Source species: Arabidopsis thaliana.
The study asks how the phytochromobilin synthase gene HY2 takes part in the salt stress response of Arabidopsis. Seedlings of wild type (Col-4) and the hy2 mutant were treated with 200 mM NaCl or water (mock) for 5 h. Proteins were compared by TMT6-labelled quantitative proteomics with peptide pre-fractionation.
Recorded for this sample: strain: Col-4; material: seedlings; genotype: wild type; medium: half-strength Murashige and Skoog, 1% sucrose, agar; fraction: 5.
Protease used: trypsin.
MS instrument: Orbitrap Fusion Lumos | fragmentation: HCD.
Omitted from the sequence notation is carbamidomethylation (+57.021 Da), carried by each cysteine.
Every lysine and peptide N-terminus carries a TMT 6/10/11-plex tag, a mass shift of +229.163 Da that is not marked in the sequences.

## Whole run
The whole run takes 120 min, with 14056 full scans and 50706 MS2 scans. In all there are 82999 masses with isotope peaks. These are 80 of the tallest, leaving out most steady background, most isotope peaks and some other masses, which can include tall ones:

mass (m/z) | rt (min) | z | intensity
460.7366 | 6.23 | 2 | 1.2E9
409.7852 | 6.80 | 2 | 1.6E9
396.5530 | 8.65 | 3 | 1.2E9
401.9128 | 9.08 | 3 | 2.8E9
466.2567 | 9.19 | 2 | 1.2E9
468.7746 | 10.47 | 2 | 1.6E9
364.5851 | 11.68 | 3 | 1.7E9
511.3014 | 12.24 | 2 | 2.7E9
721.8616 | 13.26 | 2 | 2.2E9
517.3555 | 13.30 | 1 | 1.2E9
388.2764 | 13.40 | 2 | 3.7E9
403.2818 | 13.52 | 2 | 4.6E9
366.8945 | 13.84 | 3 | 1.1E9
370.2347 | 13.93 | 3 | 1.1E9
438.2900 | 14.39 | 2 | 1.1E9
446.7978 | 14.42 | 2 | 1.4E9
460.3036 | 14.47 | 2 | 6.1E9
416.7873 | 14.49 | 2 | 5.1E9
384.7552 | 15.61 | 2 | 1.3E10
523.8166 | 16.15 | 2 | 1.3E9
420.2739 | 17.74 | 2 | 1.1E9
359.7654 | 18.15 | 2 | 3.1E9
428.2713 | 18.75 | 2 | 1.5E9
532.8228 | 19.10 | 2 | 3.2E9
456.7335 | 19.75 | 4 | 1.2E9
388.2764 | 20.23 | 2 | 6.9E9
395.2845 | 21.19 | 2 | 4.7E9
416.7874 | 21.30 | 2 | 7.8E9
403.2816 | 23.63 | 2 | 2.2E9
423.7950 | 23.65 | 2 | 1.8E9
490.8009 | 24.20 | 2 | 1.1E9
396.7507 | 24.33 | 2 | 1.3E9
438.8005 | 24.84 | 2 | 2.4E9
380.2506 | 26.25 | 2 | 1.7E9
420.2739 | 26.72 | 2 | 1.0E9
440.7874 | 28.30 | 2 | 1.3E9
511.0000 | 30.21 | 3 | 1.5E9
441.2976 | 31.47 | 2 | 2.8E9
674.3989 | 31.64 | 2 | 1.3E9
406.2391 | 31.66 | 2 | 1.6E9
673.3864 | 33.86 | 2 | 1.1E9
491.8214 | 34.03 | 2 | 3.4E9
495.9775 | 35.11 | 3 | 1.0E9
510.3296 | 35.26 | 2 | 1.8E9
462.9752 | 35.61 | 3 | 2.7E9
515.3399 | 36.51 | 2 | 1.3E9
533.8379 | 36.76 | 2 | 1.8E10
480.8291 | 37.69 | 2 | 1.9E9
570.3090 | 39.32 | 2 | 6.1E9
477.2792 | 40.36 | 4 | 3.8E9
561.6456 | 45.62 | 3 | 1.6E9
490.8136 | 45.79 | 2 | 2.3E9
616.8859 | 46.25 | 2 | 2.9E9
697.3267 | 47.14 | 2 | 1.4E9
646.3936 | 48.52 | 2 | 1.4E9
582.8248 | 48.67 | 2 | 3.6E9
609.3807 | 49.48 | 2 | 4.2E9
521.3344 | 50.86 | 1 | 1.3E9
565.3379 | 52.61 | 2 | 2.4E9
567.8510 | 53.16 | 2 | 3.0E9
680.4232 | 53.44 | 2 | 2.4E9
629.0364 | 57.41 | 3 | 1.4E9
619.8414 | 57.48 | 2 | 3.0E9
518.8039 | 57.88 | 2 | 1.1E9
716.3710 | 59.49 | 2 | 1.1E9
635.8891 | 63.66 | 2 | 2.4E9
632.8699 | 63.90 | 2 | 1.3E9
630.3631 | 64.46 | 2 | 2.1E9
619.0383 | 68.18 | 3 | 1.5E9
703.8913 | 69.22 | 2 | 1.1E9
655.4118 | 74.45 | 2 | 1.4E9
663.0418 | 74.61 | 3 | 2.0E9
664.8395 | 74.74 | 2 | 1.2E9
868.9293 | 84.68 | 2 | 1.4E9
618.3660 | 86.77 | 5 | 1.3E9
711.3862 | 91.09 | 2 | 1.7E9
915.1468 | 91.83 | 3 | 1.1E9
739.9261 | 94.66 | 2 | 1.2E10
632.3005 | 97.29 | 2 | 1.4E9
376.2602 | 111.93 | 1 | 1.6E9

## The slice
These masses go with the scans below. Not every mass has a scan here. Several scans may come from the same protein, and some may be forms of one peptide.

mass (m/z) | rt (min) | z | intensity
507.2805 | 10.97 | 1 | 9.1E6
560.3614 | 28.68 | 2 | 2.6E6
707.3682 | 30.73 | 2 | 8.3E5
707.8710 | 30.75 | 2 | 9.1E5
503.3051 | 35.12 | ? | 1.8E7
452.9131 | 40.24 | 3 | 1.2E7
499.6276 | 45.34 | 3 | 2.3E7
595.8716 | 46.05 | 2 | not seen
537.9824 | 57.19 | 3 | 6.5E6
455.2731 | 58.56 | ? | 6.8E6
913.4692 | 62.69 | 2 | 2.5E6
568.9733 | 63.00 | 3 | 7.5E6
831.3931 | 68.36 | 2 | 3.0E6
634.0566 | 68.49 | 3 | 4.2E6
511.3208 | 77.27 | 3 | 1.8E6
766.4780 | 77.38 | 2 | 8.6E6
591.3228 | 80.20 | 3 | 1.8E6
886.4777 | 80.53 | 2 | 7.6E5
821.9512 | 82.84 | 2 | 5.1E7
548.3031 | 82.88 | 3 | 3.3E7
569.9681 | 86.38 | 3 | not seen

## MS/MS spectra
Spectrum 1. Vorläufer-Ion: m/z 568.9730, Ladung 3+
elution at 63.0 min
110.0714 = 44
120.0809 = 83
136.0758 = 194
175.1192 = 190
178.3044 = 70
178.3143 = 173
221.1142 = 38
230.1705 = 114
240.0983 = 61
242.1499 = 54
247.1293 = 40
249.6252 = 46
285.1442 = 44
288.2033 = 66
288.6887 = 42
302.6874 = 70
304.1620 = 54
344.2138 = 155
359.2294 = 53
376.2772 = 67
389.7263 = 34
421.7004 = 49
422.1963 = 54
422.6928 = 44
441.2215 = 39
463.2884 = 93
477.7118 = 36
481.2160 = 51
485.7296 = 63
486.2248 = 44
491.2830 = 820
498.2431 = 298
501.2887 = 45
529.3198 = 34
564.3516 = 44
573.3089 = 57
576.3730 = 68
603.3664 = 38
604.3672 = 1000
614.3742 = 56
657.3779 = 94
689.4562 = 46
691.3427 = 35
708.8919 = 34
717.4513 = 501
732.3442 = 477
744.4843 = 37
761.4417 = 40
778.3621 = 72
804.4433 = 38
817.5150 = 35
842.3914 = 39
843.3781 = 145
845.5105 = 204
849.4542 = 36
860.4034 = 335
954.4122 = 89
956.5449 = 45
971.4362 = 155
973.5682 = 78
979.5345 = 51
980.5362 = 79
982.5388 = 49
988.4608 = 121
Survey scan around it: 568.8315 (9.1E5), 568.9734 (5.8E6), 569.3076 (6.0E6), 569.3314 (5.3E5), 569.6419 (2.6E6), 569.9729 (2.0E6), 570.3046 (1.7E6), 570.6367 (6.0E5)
Suggested sequence: NFLLQQYAGHER
Estimated confidence: 99%
Source protein: Protein CHAPERONE-LIKE PROTEIN OF POR1, chloroplastic (CPP1, Q9FN50)
Ion assignments: y1 = 175.1192; y2 = 304.1620; y3 = 441.2215; y3²⁺ = 221.1142; y4 = 498.2431; y4²⁺ = 249.6252; y5²⁺ = 285.1442; y6 = 732.3442; y7 = 860.4034; y8 = 988.4608; b1 = 344.2138; b2 = 491.2830; b3 = 604.3672; b4 = 717.4513; b5 = 845.5105; b6 = 973.5682; y4-NH3 = 481.2160; y7-H2O = 842.3914; y7-NH3 = 843.3781; y7-H2O²⁺ = 421.7004; y7-NH3²⁺ = 422.1963; y8-NH3 = 971.4362; y8-H2O²⁺ = 485.7296; y8-NH3²⁺ = 486.2248; b6-NH3 = 956.5449; a2 = 463.2884; a3 = 576.3730; a4 = 689.4562; a5 = 817.5150; int. LQ = 242.1499; immonium H = 110.0714; immonium F = 120.0809; immonium Y = 136.0758; whole tag = 230.1705

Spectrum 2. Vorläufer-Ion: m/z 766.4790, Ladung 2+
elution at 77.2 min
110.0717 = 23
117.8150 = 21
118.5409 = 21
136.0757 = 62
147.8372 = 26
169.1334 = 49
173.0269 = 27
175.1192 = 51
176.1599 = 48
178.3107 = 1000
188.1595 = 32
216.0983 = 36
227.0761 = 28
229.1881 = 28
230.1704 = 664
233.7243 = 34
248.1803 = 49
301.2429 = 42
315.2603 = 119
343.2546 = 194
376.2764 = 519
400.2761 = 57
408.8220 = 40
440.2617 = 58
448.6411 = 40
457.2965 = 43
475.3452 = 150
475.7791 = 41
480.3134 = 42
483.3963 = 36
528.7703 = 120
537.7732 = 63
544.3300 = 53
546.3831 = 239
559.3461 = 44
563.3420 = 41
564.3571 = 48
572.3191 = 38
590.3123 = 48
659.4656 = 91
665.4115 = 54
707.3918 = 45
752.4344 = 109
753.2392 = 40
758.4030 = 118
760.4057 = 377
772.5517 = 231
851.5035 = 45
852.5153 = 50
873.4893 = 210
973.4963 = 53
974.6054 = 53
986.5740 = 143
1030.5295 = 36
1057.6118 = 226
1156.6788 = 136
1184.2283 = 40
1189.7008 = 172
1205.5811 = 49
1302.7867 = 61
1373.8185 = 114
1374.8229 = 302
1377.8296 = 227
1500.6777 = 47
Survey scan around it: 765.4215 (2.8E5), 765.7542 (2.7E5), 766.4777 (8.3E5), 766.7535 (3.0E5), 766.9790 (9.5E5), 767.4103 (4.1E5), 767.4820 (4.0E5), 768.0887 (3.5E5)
Suggested sequence: IGGTSDLLAVK
Estimated confidence: 99%
Source protein: Pectinesterase 2 (PME2, Q42534)
Ion assignments: y1 = 376.2764; y2 = 475.3452; y3 = 546.3831; y4 = 659.4656; y5 = 772.5517; y7 = 974.6054; y10 = 1189.7008; b1 = 343.2546; b2 = 400.2761; b3 = 457.2965; b6 = 760.4057; b7 = 873.4893; b8 = 986.5740; b9 = 1057.6118; b10 = 1156.6788; a1 = 315.2603; int. GGT = 216.0983; whole tag = 230.1704

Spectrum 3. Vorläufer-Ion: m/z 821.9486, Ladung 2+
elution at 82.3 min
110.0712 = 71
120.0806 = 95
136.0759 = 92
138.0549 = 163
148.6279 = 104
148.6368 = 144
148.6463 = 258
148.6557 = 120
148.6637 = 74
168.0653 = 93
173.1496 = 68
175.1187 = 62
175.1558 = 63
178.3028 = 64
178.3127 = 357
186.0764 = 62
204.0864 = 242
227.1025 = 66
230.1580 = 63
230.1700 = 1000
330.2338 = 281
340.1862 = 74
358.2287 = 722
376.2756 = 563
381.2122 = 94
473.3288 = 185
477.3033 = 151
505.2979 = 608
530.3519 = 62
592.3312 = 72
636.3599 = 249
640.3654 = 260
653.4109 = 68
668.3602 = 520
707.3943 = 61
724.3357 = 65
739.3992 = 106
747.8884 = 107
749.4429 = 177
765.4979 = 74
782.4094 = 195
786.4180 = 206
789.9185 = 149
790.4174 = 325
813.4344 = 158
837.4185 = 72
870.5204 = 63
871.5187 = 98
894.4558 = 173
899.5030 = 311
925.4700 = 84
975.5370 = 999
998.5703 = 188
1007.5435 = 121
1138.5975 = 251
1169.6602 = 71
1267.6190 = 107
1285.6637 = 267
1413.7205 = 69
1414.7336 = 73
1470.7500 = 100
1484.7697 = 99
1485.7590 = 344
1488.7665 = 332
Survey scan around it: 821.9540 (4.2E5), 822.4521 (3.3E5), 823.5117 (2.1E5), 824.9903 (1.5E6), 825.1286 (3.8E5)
Suggested sequence: QFYPEIMEK
Estimated confidence: 99%
Source protein: Selenium-binding protein 2 (SBP2, Q93WN0) (or a close relative)
Ion assignments: y1 = 376.2756; y3 = 636.3599; y4 = 749.4429; y6 = 975.5370; y8 = 1285.6637; b1 = 358.2287; b2 = 505.2979; b3 = 668.3602; b5 = 894.4558; b6 = 1007.5435; b8 = 1267.6190; a1 = 330.2338; a2 = 477.3033; a3 = 640.3654; p-NH3²⁺ = 813.4344; int. PE = 227.1025; int. PEI = 340.1862; immonium F = 120.0806; immonium Y = 136.0759; whole tag = 230.1700

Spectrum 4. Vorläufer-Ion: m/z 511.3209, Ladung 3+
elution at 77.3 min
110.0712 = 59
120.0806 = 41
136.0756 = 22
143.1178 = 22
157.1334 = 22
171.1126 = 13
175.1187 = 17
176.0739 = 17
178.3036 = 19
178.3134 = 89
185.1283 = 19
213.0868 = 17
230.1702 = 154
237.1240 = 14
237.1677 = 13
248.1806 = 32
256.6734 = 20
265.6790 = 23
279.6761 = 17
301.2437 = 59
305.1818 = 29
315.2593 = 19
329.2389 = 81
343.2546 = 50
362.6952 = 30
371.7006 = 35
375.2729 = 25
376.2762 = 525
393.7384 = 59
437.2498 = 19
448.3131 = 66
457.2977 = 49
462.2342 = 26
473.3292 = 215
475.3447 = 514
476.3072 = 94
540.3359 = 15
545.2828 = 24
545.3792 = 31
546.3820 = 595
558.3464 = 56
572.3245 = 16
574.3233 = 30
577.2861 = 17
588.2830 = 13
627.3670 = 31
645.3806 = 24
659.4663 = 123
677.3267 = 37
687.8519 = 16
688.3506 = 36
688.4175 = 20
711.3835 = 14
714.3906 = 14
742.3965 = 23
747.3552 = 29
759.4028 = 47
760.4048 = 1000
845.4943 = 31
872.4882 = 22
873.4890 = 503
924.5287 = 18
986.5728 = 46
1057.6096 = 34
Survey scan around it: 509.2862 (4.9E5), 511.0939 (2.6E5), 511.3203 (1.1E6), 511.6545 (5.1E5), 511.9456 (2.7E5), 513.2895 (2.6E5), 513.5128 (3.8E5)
Same neutral mass as scan 2, at another charge and at about the same time. Shared peaks include scan 2's b6, b7, b8, b9, y1, y2, y3 and y4.
Suggested sequence: IGGTSDLLAVK
Estimated confidence: 99%
Source protein: Pectinesterase 2 (PME2, Q42534)
Ion assignments: y1 = 376.2762; y2 = 475.3447; y3 = 546.3820; y4 = 659.4663; b1 = 343.2546; b3 = 457.2977; b4 = 558.3464; b5 = 645.3806; b6 = 760.4048; b7 = 873.4890; b8 = 986.5728; b9 = 1057.6096; b4-H2O = 540.3359; b5-H2O = 627.3670; b6-H2O = 742.3965; a1 = 315.2593; a7 = 845.4943; int. AV-CO = 143.1178; int. LA-CO = 157.1334; int. AV = 171.1126; int. LA = 185.1283; whole tag = 230.1702

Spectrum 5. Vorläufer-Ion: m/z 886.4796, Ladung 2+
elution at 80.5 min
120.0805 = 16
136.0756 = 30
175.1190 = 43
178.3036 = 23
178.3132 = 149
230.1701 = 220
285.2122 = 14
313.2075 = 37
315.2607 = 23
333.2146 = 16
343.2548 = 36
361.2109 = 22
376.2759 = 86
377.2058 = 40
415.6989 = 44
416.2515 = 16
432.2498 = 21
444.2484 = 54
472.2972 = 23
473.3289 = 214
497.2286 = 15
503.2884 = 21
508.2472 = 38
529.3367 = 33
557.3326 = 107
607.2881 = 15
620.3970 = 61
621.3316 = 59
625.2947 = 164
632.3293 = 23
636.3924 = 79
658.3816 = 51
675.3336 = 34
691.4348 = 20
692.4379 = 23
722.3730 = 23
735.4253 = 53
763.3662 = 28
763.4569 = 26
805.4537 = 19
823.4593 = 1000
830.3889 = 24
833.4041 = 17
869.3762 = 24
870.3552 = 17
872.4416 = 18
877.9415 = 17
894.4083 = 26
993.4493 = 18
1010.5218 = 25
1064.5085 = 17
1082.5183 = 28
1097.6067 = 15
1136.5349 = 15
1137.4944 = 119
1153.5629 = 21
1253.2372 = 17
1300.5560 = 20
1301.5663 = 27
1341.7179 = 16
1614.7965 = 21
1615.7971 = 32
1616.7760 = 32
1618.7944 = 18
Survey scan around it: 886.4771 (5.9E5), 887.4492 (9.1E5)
Suggested sequence: MAAGDASFTAPFK
Estimated confidence: 85%
Source protein: Probable protein arginine N-methyltransferase 1.2 (PRMT12, O82210)
Ion assignments: y1 = 376.2759; y3 = 620.3970; y4 = 691.4348; b1 = 361.2109; b2 = 432.2498; b3 = 503.2884; b5 = 675.3336; b7 = 833.4041; a1 = 333.2146; immonium F = 120.0805; whole tag = 230.1701
Probable co-eluting peptide: LECMMQDYPK (2+, m/z 886.95): b2 = 472.2972; y2 = 473.3289; b3 = 632.3293; y3 = 636.3924; b4 = 763.3662; b5 = 894.4083; y6 = 1010.5218; b7 = 1137.4944; b8 = 1300.5560

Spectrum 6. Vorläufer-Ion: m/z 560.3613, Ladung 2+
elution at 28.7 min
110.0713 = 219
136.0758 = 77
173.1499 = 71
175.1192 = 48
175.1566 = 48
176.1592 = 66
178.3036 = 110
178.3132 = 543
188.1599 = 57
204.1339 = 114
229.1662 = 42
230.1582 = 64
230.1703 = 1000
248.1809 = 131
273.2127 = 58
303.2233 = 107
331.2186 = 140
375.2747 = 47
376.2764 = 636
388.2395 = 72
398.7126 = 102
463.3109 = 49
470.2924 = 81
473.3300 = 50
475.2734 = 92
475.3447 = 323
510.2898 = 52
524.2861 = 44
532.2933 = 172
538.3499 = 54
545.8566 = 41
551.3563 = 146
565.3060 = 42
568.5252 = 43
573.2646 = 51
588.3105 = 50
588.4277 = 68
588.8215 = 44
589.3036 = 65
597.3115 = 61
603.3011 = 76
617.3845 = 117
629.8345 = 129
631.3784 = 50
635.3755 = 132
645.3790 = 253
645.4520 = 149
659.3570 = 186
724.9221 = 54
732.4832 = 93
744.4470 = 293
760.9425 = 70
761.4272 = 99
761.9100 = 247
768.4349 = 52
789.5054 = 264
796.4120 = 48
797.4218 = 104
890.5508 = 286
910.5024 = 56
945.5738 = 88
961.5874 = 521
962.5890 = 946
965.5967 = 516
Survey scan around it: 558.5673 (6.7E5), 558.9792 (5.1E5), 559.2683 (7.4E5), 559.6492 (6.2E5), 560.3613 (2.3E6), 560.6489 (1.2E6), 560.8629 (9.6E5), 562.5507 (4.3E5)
Suggested sequence: TGSGIVK
Estimated confidence: 99%
Source protein: hypothetical protein (At4g37100, A0A178UX01)
Ion assignments: y1 = 376.2764; y2 = 475.3447; y3 = 588.4277; y4 = 645.4520; y5 = 732.4832; y6 = 789.5054; b1 = 331.2186; b2 = 388.2395; b3 = 475.2734; b4 = 532.2933; b5 = 645.3790; b6 = 744.4470; a1 = 303.2233; a5 = 617.3845; p-H2O²⁺ = 551.3563; whole tag = 230.1703

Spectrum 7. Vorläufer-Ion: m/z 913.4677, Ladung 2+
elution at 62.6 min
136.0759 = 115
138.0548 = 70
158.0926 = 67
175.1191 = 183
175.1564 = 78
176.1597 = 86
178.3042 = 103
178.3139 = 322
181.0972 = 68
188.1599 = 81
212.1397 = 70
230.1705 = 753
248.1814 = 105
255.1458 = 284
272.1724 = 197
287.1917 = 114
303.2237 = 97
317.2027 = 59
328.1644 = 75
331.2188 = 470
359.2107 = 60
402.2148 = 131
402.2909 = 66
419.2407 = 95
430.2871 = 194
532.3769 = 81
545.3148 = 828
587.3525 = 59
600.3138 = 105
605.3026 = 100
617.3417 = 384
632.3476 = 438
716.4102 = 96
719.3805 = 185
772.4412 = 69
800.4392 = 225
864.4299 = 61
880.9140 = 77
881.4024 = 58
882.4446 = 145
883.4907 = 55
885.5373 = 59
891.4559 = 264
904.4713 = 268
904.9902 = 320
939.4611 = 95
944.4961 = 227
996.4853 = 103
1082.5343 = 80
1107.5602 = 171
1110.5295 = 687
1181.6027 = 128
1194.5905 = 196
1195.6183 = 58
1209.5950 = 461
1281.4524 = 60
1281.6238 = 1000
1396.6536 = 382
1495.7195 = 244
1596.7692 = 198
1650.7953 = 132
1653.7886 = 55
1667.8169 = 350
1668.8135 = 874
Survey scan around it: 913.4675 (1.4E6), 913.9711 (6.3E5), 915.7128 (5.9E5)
Suggested sequence: TVDSSYGGNVPTFPR
Estimated confidence: 99%
Source protein: Protein CHAPERONE-LIKE PROTEIN OF POR1, chloroplastic (CPP1, Q9FN50)
Ion assignments: y1 = 175.1191; y2 = 272.1724; y3 = 419.2407; y5 = 617.3417; y6 = 716.4102; y9 = 944.4961; y10 = 1107.5602; y11 = 1194.5905; y12 = 1281.6238; y13 = 1396.6536; y14 = 1495.7195; b1 = 331.2188; b2 = 430.2871; b3 = 545.3148; b4 = 632.3476; b5 = 719.3805; b6 = 882.4446; b7 = 939.4611; b8 = 996.4853; b9 = 1110.5295; b10 = 1209.5950; y1-NH3 = 158.0926; y2-NH3 = 255.1458; y3-NH3 = 402.2148; y5-NH3 = 600.3138; b6-H2O = 864.4299; a1 = 303.2237; a2 = 402.2909; a9 = 1082.5343; a10 = 1181.6027; p-H2O²⁺ = 904.4713; int. GGNV = 328.1644; immonium Y = 136.0759; whole tag = 230.1705

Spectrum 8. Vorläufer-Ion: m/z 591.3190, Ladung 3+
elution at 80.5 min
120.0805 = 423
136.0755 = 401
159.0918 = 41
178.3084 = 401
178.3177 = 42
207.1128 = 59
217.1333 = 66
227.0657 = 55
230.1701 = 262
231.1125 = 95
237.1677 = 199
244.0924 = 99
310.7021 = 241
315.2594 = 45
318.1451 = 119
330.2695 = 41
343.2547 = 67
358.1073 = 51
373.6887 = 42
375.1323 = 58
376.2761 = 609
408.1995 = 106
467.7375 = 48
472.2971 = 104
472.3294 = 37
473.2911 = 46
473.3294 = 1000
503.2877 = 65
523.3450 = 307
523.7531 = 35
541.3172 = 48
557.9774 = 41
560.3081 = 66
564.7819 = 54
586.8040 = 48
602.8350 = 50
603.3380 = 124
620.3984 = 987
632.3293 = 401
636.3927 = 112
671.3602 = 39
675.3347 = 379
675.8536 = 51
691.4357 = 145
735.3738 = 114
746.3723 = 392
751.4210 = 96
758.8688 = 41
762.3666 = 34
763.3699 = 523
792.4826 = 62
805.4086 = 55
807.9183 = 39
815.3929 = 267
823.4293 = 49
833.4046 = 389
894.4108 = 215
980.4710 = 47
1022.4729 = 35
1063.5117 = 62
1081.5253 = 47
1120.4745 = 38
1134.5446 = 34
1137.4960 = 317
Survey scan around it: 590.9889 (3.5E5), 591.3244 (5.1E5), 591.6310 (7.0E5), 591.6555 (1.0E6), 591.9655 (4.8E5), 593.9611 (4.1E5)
Same neutral mass as scan 5, in a different charge state and at about the same time. Shared peaks include that scan's b3, b5, b7, y1, y3 and y4.
Suggested sequence: MAAGDASFTAPFK
Estimated confidence: 99%
Source protein: Probable protein arginine N-methyltransferase 1.2 (PRMT12, O82210)
Ion assignments: y1 = 376.2761; y2 = 523.3450; y3 = 620.3984; y3²⁺ = 310.7021; y4 = 691.4357; y5 = 792.4826; b3 = 503.2877; b4 = 560.3081; b5 = 675.3347; b6 = 746.3723; b7 = 833.4046; b8 = 980.4710; b9 = 1081.5253; b7-H2O = 815.3929; b9-H2O = 1063.5117; b10-H2O = 1134.5446; a7 = 805.4086; int. AGD = 244.0924; immonium F = 120.0805; whole tag = 230.1701
Probable co-eluting peptide: LECMMQDYPK (3+, m/z 591.63): b2 = 472.2971; y2 = 473.3294; b3 = 632.3293; y3 = 636.3927; y4 = 751.4210; b4 = 763.3699; b5 = 894.4108; b6 = 1022.4729; b7 = 1137.4960

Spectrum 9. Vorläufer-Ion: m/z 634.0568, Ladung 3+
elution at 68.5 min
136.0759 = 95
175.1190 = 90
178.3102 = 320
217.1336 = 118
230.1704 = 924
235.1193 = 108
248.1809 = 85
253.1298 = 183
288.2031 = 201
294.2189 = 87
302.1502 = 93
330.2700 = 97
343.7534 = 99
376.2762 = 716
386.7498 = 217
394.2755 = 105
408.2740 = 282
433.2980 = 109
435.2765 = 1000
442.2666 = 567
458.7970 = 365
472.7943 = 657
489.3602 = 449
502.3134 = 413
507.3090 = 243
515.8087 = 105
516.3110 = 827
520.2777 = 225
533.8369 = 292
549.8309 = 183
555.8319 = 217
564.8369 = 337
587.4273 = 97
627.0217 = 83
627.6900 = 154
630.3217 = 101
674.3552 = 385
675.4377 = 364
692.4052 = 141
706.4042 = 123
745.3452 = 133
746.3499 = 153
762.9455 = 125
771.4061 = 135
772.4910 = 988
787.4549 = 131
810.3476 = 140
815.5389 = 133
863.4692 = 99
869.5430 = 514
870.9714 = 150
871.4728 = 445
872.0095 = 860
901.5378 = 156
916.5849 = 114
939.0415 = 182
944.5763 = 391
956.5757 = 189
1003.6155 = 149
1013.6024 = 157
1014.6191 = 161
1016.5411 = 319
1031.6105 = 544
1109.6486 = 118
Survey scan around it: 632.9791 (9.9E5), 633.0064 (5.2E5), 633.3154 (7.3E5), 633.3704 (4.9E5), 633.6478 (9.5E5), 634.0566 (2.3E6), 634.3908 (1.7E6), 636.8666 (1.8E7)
Suggested sequence: KVEESPPWLK
Estimated confidence: 99%
Source protein: Protein CHAPERONE-LIKE PROTEIN OF POR1, chloroplastic (CPP1, Q9FN50)
Ion assignments: y1 = 376.2762; y2 = 489.3602; y3 = 675.4377; y4 = 772.4910; y4²⁺ = 386.7498; y5 = 869.5430; y5²⁺ = 435.2765; y6 = 956.5757; b1 = 587.4273; b1²⁺ = 294.2189; b2²⁺ = 343.7534; b3 = 815.5389; b3²⁺ = 408.2740; b4 = 944.5763; b4²⁺ = 472.7943; b5 = 1031.6105; b5²⁺ = 516.3110; b6²⁺ = 564.8369; b8²⁺ = 706.4042; b9²⁺ = 762.9455; b5-H2O = 1013.6024; b5-H2O²⁺ = 507.3090; b6-H2O²⁺ = 555.8319; a4 = 916.5849; a5 = 1003.6155; whole tag = 230.1704

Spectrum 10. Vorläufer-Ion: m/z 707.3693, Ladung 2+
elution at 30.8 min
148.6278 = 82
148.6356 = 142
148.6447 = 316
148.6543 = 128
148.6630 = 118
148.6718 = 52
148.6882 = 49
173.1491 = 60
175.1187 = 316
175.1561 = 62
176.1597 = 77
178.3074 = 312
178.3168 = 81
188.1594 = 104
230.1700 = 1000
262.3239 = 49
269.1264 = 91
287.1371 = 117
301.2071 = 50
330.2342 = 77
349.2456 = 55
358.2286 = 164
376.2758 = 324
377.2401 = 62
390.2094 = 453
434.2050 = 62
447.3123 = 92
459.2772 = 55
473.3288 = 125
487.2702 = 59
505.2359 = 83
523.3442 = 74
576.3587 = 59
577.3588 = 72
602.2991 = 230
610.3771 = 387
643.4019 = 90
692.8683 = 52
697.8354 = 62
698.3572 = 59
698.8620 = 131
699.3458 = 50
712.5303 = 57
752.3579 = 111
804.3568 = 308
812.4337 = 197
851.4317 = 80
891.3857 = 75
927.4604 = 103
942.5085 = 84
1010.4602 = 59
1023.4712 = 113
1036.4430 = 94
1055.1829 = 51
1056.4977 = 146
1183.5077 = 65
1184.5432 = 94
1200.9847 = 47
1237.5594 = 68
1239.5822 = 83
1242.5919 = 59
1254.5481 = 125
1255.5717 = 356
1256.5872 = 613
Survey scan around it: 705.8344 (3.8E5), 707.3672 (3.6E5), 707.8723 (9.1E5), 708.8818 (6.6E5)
Suggested sequence: QEDSDSFK
Estimated confidence: 99%
Source protein: Cytochrome P450 71B2 (CYP71B2, O65788)
Ion assignments: y1 = 376.2758; y2 = 523.3442; y3 = 610.3771; y5 = 812.4337; y6 = 927.4604; y7 = 1056.4977; b1 = 358.2286; b2 = 487.2702; b3 = 602.2991; b5 = 804.3568; b6 = 891.3857; a1 = 330.2342; a2 = 459.2772; p-H2O²⁺ = 698.3572; whole tag = 230.1700
Probable co-eluting peptide: FGGTCVGNSER (2+, m/z 706.84): y1 = 175.1187; y4 = 505.2359; b5 = 752.3579; b6 = 851.4317; y10 = 1036.4430

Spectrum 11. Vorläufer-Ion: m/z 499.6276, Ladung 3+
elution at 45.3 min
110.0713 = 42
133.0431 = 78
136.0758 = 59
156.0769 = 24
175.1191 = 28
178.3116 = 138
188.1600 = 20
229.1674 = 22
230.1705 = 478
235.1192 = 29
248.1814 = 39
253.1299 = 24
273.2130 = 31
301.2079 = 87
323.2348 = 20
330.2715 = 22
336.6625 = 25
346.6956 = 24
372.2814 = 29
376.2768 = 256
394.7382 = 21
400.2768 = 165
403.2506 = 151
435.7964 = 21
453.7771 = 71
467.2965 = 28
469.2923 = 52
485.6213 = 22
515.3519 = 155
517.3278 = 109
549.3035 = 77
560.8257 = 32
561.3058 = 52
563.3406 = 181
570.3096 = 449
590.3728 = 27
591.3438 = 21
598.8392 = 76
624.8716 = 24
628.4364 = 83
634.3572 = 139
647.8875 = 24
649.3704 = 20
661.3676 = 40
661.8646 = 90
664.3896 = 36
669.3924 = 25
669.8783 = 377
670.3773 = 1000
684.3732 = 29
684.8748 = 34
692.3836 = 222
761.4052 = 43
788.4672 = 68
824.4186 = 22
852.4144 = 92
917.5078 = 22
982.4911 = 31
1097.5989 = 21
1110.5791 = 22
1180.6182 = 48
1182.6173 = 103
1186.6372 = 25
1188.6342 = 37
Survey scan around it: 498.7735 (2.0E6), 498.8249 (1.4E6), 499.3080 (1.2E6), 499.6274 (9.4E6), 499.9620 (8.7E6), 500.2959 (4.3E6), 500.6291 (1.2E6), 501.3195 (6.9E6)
Suggested sequence: no peptide assigned

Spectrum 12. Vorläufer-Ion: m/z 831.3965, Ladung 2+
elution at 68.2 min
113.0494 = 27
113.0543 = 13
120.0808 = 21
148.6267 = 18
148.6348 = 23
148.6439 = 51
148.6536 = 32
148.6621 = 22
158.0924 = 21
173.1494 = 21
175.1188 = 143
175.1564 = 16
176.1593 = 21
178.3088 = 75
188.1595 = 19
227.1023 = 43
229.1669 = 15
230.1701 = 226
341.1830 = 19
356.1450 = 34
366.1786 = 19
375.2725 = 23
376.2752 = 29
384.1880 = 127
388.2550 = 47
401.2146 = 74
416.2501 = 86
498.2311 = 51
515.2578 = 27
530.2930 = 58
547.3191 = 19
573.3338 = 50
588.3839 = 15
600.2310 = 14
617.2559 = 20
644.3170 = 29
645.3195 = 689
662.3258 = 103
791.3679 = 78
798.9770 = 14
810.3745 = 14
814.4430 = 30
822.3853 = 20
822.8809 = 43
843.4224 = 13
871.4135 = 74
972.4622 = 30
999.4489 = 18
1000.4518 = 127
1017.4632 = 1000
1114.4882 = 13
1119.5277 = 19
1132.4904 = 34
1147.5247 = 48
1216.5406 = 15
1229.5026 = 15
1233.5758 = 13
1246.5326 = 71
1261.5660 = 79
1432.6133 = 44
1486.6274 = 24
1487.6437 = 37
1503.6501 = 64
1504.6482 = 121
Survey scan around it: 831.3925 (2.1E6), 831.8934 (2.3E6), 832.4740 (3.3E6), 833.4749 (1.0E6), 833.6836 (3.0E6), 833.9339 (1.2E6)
Suggested sequence: WNDPEEFNPER
Estimated confidence: 99%
Source protein: Cytochrome P450 71B2 (CYP71B2, O65788)
Ion assignments: y1 = 175.1188; y3 = 401.2146; y4 = 515.2578; y5 = 662.3258; y6 = 791.3679; y8 = 1017.4632; y9 = 1132.4904; y10 = 1246.5326; b1 = 416.2501; b2 = 530.2930; b3 = 645.3195; b5 = 871.4135; b6 = 1000.4518; b7 = 1147.5247; b8 = 1261.5660; y1-NH3 = 158.0924; y3-NH3 = 384.1880; y4-NH3 = 498.2311; y5-H2O = 644.3170; y8-H2O = 999.4489; y9-H2O = 1114.4882; y10-NH3 = 1229.5026; a1 = 388.2550; a5 = 843.4224; a6 = 972.4622; a7 = 1119.5277; a8 = 1233.5758; p-H2O²⁺ = 822.3853; p-NH3²⁺ = 822.8809; int. PE = 227.1023; int. PEE = 356.1450; int. PEEFN = 617.2559; immonium F = 120.0808; whole tag = 230.1701

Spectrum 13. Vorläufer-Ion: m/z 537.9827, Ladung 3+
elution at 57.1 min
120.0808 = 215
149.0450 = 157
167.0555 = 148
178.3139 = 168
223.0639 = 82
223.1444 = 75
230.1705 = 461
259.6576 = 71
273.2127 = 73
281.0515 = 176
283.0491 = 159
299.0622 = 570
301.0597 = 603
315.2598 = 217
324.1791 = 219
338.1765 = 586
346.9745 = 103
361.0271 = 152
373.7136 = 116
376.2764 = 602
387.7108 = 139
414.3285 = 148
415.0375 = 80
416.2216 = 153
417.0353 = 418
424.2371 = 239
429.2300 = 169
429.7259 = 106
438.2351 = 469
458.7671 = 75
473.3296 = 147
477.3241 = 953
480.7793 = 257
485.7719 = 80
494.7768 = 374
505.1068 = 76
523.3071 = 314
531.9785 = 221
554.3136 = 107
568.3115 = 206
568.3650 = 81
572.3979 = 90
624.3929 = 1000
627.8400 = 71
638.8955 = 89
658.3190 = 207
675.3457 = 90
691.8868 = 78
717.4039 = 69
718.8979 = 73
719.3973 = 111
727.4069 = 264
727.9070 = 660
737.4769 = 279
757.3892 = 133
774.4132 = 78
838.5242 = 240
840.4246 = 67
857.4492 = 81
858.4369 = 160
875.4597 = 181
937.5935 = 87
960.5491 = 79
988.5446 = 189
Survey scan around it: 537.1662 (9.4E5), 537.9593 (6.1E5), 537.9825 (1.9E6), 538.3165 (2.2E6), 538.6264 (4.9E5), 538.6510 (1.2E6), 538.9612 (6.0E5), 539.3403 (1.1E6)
Suggested sequence: RCEVTLFTK
Estimated confidence: 99%
Source protein: Similarity to ribosomal protein 30S subunit (Q9FLV3)
Ion assignments: y1 = 376.2764; y2 = 477.3241; y3 = 624.3929; y4 = 737.4769; y5 = 838.5242; y6 = 937.5935; b3 = 675.3457; b3²⁺ = 338.1765; b4 = 774.4132; b4²⁺ = 387.7108; b5 = 875.4597; b5²⁺ = 438.2351; b6 = 988.5446; b6²⁺ = 494.7768; b7²⁺ = 568.3115; b3-NH3 = 658.3190; b4-NH3 = 757.3892; b5-H2O = 857.4492; b5-NH3 = 858.4369; b5-H2O²⁺ = 429.2300; b5-NH3²⁺ = 429.7259; b6-H2O²⁺ = 485.7719; a6 = 960.5491; p-H2O³⁺ = 531.9785; immonium F = 120.0808; whole tag = 230.1705

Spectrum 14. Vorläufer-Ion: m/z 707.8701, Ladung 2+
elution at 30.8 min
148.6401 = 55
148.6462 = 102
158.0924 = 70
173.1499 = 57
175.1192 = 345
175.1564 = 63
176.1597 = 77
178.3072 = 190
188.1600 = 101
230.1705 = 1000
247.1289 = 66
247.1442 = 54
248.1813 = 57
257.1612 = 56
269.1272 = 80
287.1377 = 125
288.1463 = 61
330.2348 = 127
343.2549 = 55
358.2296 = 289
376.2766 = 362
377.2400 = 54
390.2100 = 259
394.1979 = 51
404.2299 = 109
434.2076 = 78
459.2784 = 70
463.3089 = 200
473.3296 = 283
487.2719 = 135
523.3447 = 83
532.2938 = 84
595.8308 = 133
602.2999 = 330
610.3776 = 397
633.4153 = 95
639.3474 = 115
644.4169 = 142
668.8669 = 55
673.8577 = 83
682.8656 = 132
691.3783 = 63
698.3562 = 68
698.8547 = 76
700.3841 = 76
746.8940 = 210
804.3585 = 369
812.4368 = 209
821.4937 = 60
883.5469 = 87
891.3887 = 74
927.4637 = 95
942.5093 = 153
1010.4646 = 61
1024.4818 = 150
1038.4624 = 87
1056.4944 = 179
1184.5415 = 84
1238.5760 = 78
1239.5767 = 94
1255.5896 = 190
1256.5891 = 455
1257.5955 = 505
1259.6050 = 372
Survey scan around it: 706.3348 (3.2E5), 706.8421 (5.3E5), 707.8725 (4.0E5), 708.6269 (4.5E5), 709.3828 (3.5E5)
Suggested sequence: QEDSDSFK isolated at M+1
Estimated confidence: 99%
Source protein: Cytochrome P450 71B2 (CYP71B2, O65788)
Ion assignments: y1 = 376.2766; y2 = 523.3447; y3 = 610.3776; y5 = 812.4368; y6 = 927.4637; b1 = 358.2296; b2 = 487.2719; b3 = 602.2999; b5 = 804.3585; b6 = 891.3887; b7 = 1038.4624; a1 = 330.2348; a2 = 459.2784; a7 = 1010.4646; p-H2O²⁺ = 698.3562; p-NH3²⁺ = 698.8547; whole tag = 230.1705

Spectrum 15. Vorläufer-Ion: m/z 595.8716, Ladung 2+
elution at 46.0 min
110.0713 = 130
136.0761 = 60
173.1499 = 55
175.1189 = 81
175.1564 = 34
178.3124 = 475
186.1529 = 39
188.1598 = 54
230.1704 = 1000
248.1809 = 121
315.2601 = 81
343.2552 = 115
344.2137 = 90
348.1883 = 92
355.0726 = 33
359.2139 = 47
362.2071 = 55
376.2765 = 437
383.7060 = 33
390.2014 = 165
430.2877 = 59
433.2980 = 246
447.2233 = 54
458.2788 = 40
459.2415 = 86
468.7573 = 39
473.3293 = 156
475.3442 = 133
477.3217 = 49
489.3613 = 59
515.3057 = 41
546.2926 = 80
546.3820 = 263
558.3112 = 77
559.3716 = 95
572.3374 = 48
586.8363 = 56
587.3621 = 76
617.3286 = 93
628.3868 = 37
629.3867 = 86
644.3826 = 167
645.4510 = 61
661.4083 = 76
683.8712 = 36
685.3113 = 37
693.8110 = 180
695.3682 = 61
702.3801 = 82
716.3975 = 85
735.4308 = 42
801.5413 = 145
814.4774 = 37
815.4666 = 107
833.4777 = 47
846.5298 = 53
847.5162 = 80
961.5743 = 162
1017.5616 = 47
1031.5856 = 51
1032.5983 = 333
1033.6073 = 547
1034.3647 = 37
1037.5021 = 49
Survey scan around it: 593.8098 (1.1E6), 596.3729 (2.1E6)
Suggested sequence: CVGVAVK
Estimated confidence: 55%
Source protein: Uncharacterized protein At2g15030 (At2g15030, Q9ZUK8), if the peptide is right
Ion assignments: y1 = 376.2765; y2 = 475.3442; y3 = 546.3820; y4 = 645.4510; y6 = 801.5413; b1 = 390.2014; b3 = 546.2926; b5 = 716.3975; b6 = 815.4666; a1 = 362.2071; p-NH3²⁺ = 587.3621; whole tag = 230.1704

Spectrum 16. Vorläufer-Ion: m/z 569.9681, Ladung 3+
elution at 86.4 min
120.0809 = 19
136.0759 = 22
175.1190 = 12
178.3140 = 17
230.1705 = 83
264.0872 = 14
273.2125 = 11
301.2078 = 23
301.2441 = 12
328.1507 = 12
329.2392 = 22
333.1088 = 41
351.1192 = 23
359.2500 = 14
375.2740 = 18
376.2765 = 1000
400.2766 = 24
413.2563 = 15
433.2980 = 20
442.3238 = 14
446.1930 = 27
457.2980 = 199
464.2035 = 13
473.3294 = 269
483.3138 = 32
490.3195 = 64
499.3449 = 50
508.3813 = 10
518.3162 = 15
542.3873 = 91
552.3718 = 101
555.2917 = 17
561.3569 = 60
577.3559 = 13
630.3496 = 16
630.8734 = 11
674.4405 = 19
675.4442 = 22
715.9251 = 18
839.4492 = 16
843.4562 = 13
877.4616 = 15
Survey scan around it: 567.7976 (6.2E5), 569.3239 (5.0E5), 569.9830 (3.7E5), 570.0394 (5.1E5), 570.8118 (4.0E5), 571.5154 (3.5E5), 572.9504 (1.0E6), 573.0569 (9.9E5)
Suggested sequence: none found

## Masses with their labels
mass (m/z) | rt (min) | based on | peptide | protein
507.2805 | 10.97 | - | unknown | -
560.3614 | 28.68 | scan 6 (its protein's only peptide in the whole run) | TGSGIVK | hypothetical protein (A0A178UX01) (rests on one peptide)
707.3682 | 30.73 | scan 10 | QEDSDSFK | CYP71B2
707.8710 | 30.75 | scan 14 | QEDSDSFK isolated at M+1 | CYP71B2
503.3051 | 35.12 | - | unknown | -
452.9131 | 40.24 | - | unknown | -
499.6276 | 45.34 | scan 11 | unknown | -
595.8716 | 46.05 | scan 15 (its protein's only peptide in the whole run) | CVGVAVK (uncertain) | Uncharacterized protein At2g15030 (Q9ZUK8), if the peptide is right (rests on one peptide)
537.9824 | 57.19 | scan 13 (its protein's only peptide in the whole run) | RCEVTLFTK | Similarity to ribosomal protein 30S subunit (Q9FLV3) (rests on one peptide)
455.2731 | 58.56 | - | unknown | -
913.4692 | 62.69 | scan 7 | TVDSSYGGNVPTFPR | CPP1
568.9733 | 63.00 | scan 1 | NFLLQQYAGHER | CPP1
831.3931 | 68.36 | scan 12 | WNDPEEFNPER | CYP71B2
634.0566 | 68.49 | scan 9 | KVEESPPWLK | CPP1
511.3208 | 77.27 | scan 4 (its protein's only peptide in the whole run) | IGGTSDLLAVK | PME2 (rests on one peptide)
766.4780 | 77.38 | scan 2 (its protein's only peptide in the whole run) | IGGTSDLLAVK | PME2 (rests on one peptide)
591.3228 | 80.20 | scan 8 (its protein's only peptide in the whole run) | MAAGDASFTAPFK | PRMT12 (rests on one peptide)
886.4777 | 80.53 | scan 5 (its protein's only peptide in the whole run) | MAAGDASFTAPFK | PRMT12 (rests on one peptide)
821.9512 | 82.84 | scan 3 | QFYPEIMEK | SBP2 (or a close relative)
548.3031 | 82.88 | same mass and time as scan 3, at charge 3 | QFYPEIMEK | SBP2 (or a close relative)
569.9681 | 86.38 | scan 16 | unknown | -

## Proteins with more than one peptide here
- Scans 1, 7 and 9: 3 peptides of Protein CHAPERONE-LIKE PROTEIN OF POR1, chloroplastic (CPP1, Q9FN50). These scans cover residues 49-63, 89-100 and 134-143 of its 258 residues.
- Scans 10, 12 and 14: 2 peptides of Cytochrome P450 71B2 (CYP71B2, O65788). These scans cover residues 281-288 and 409-419 of its 502 residues.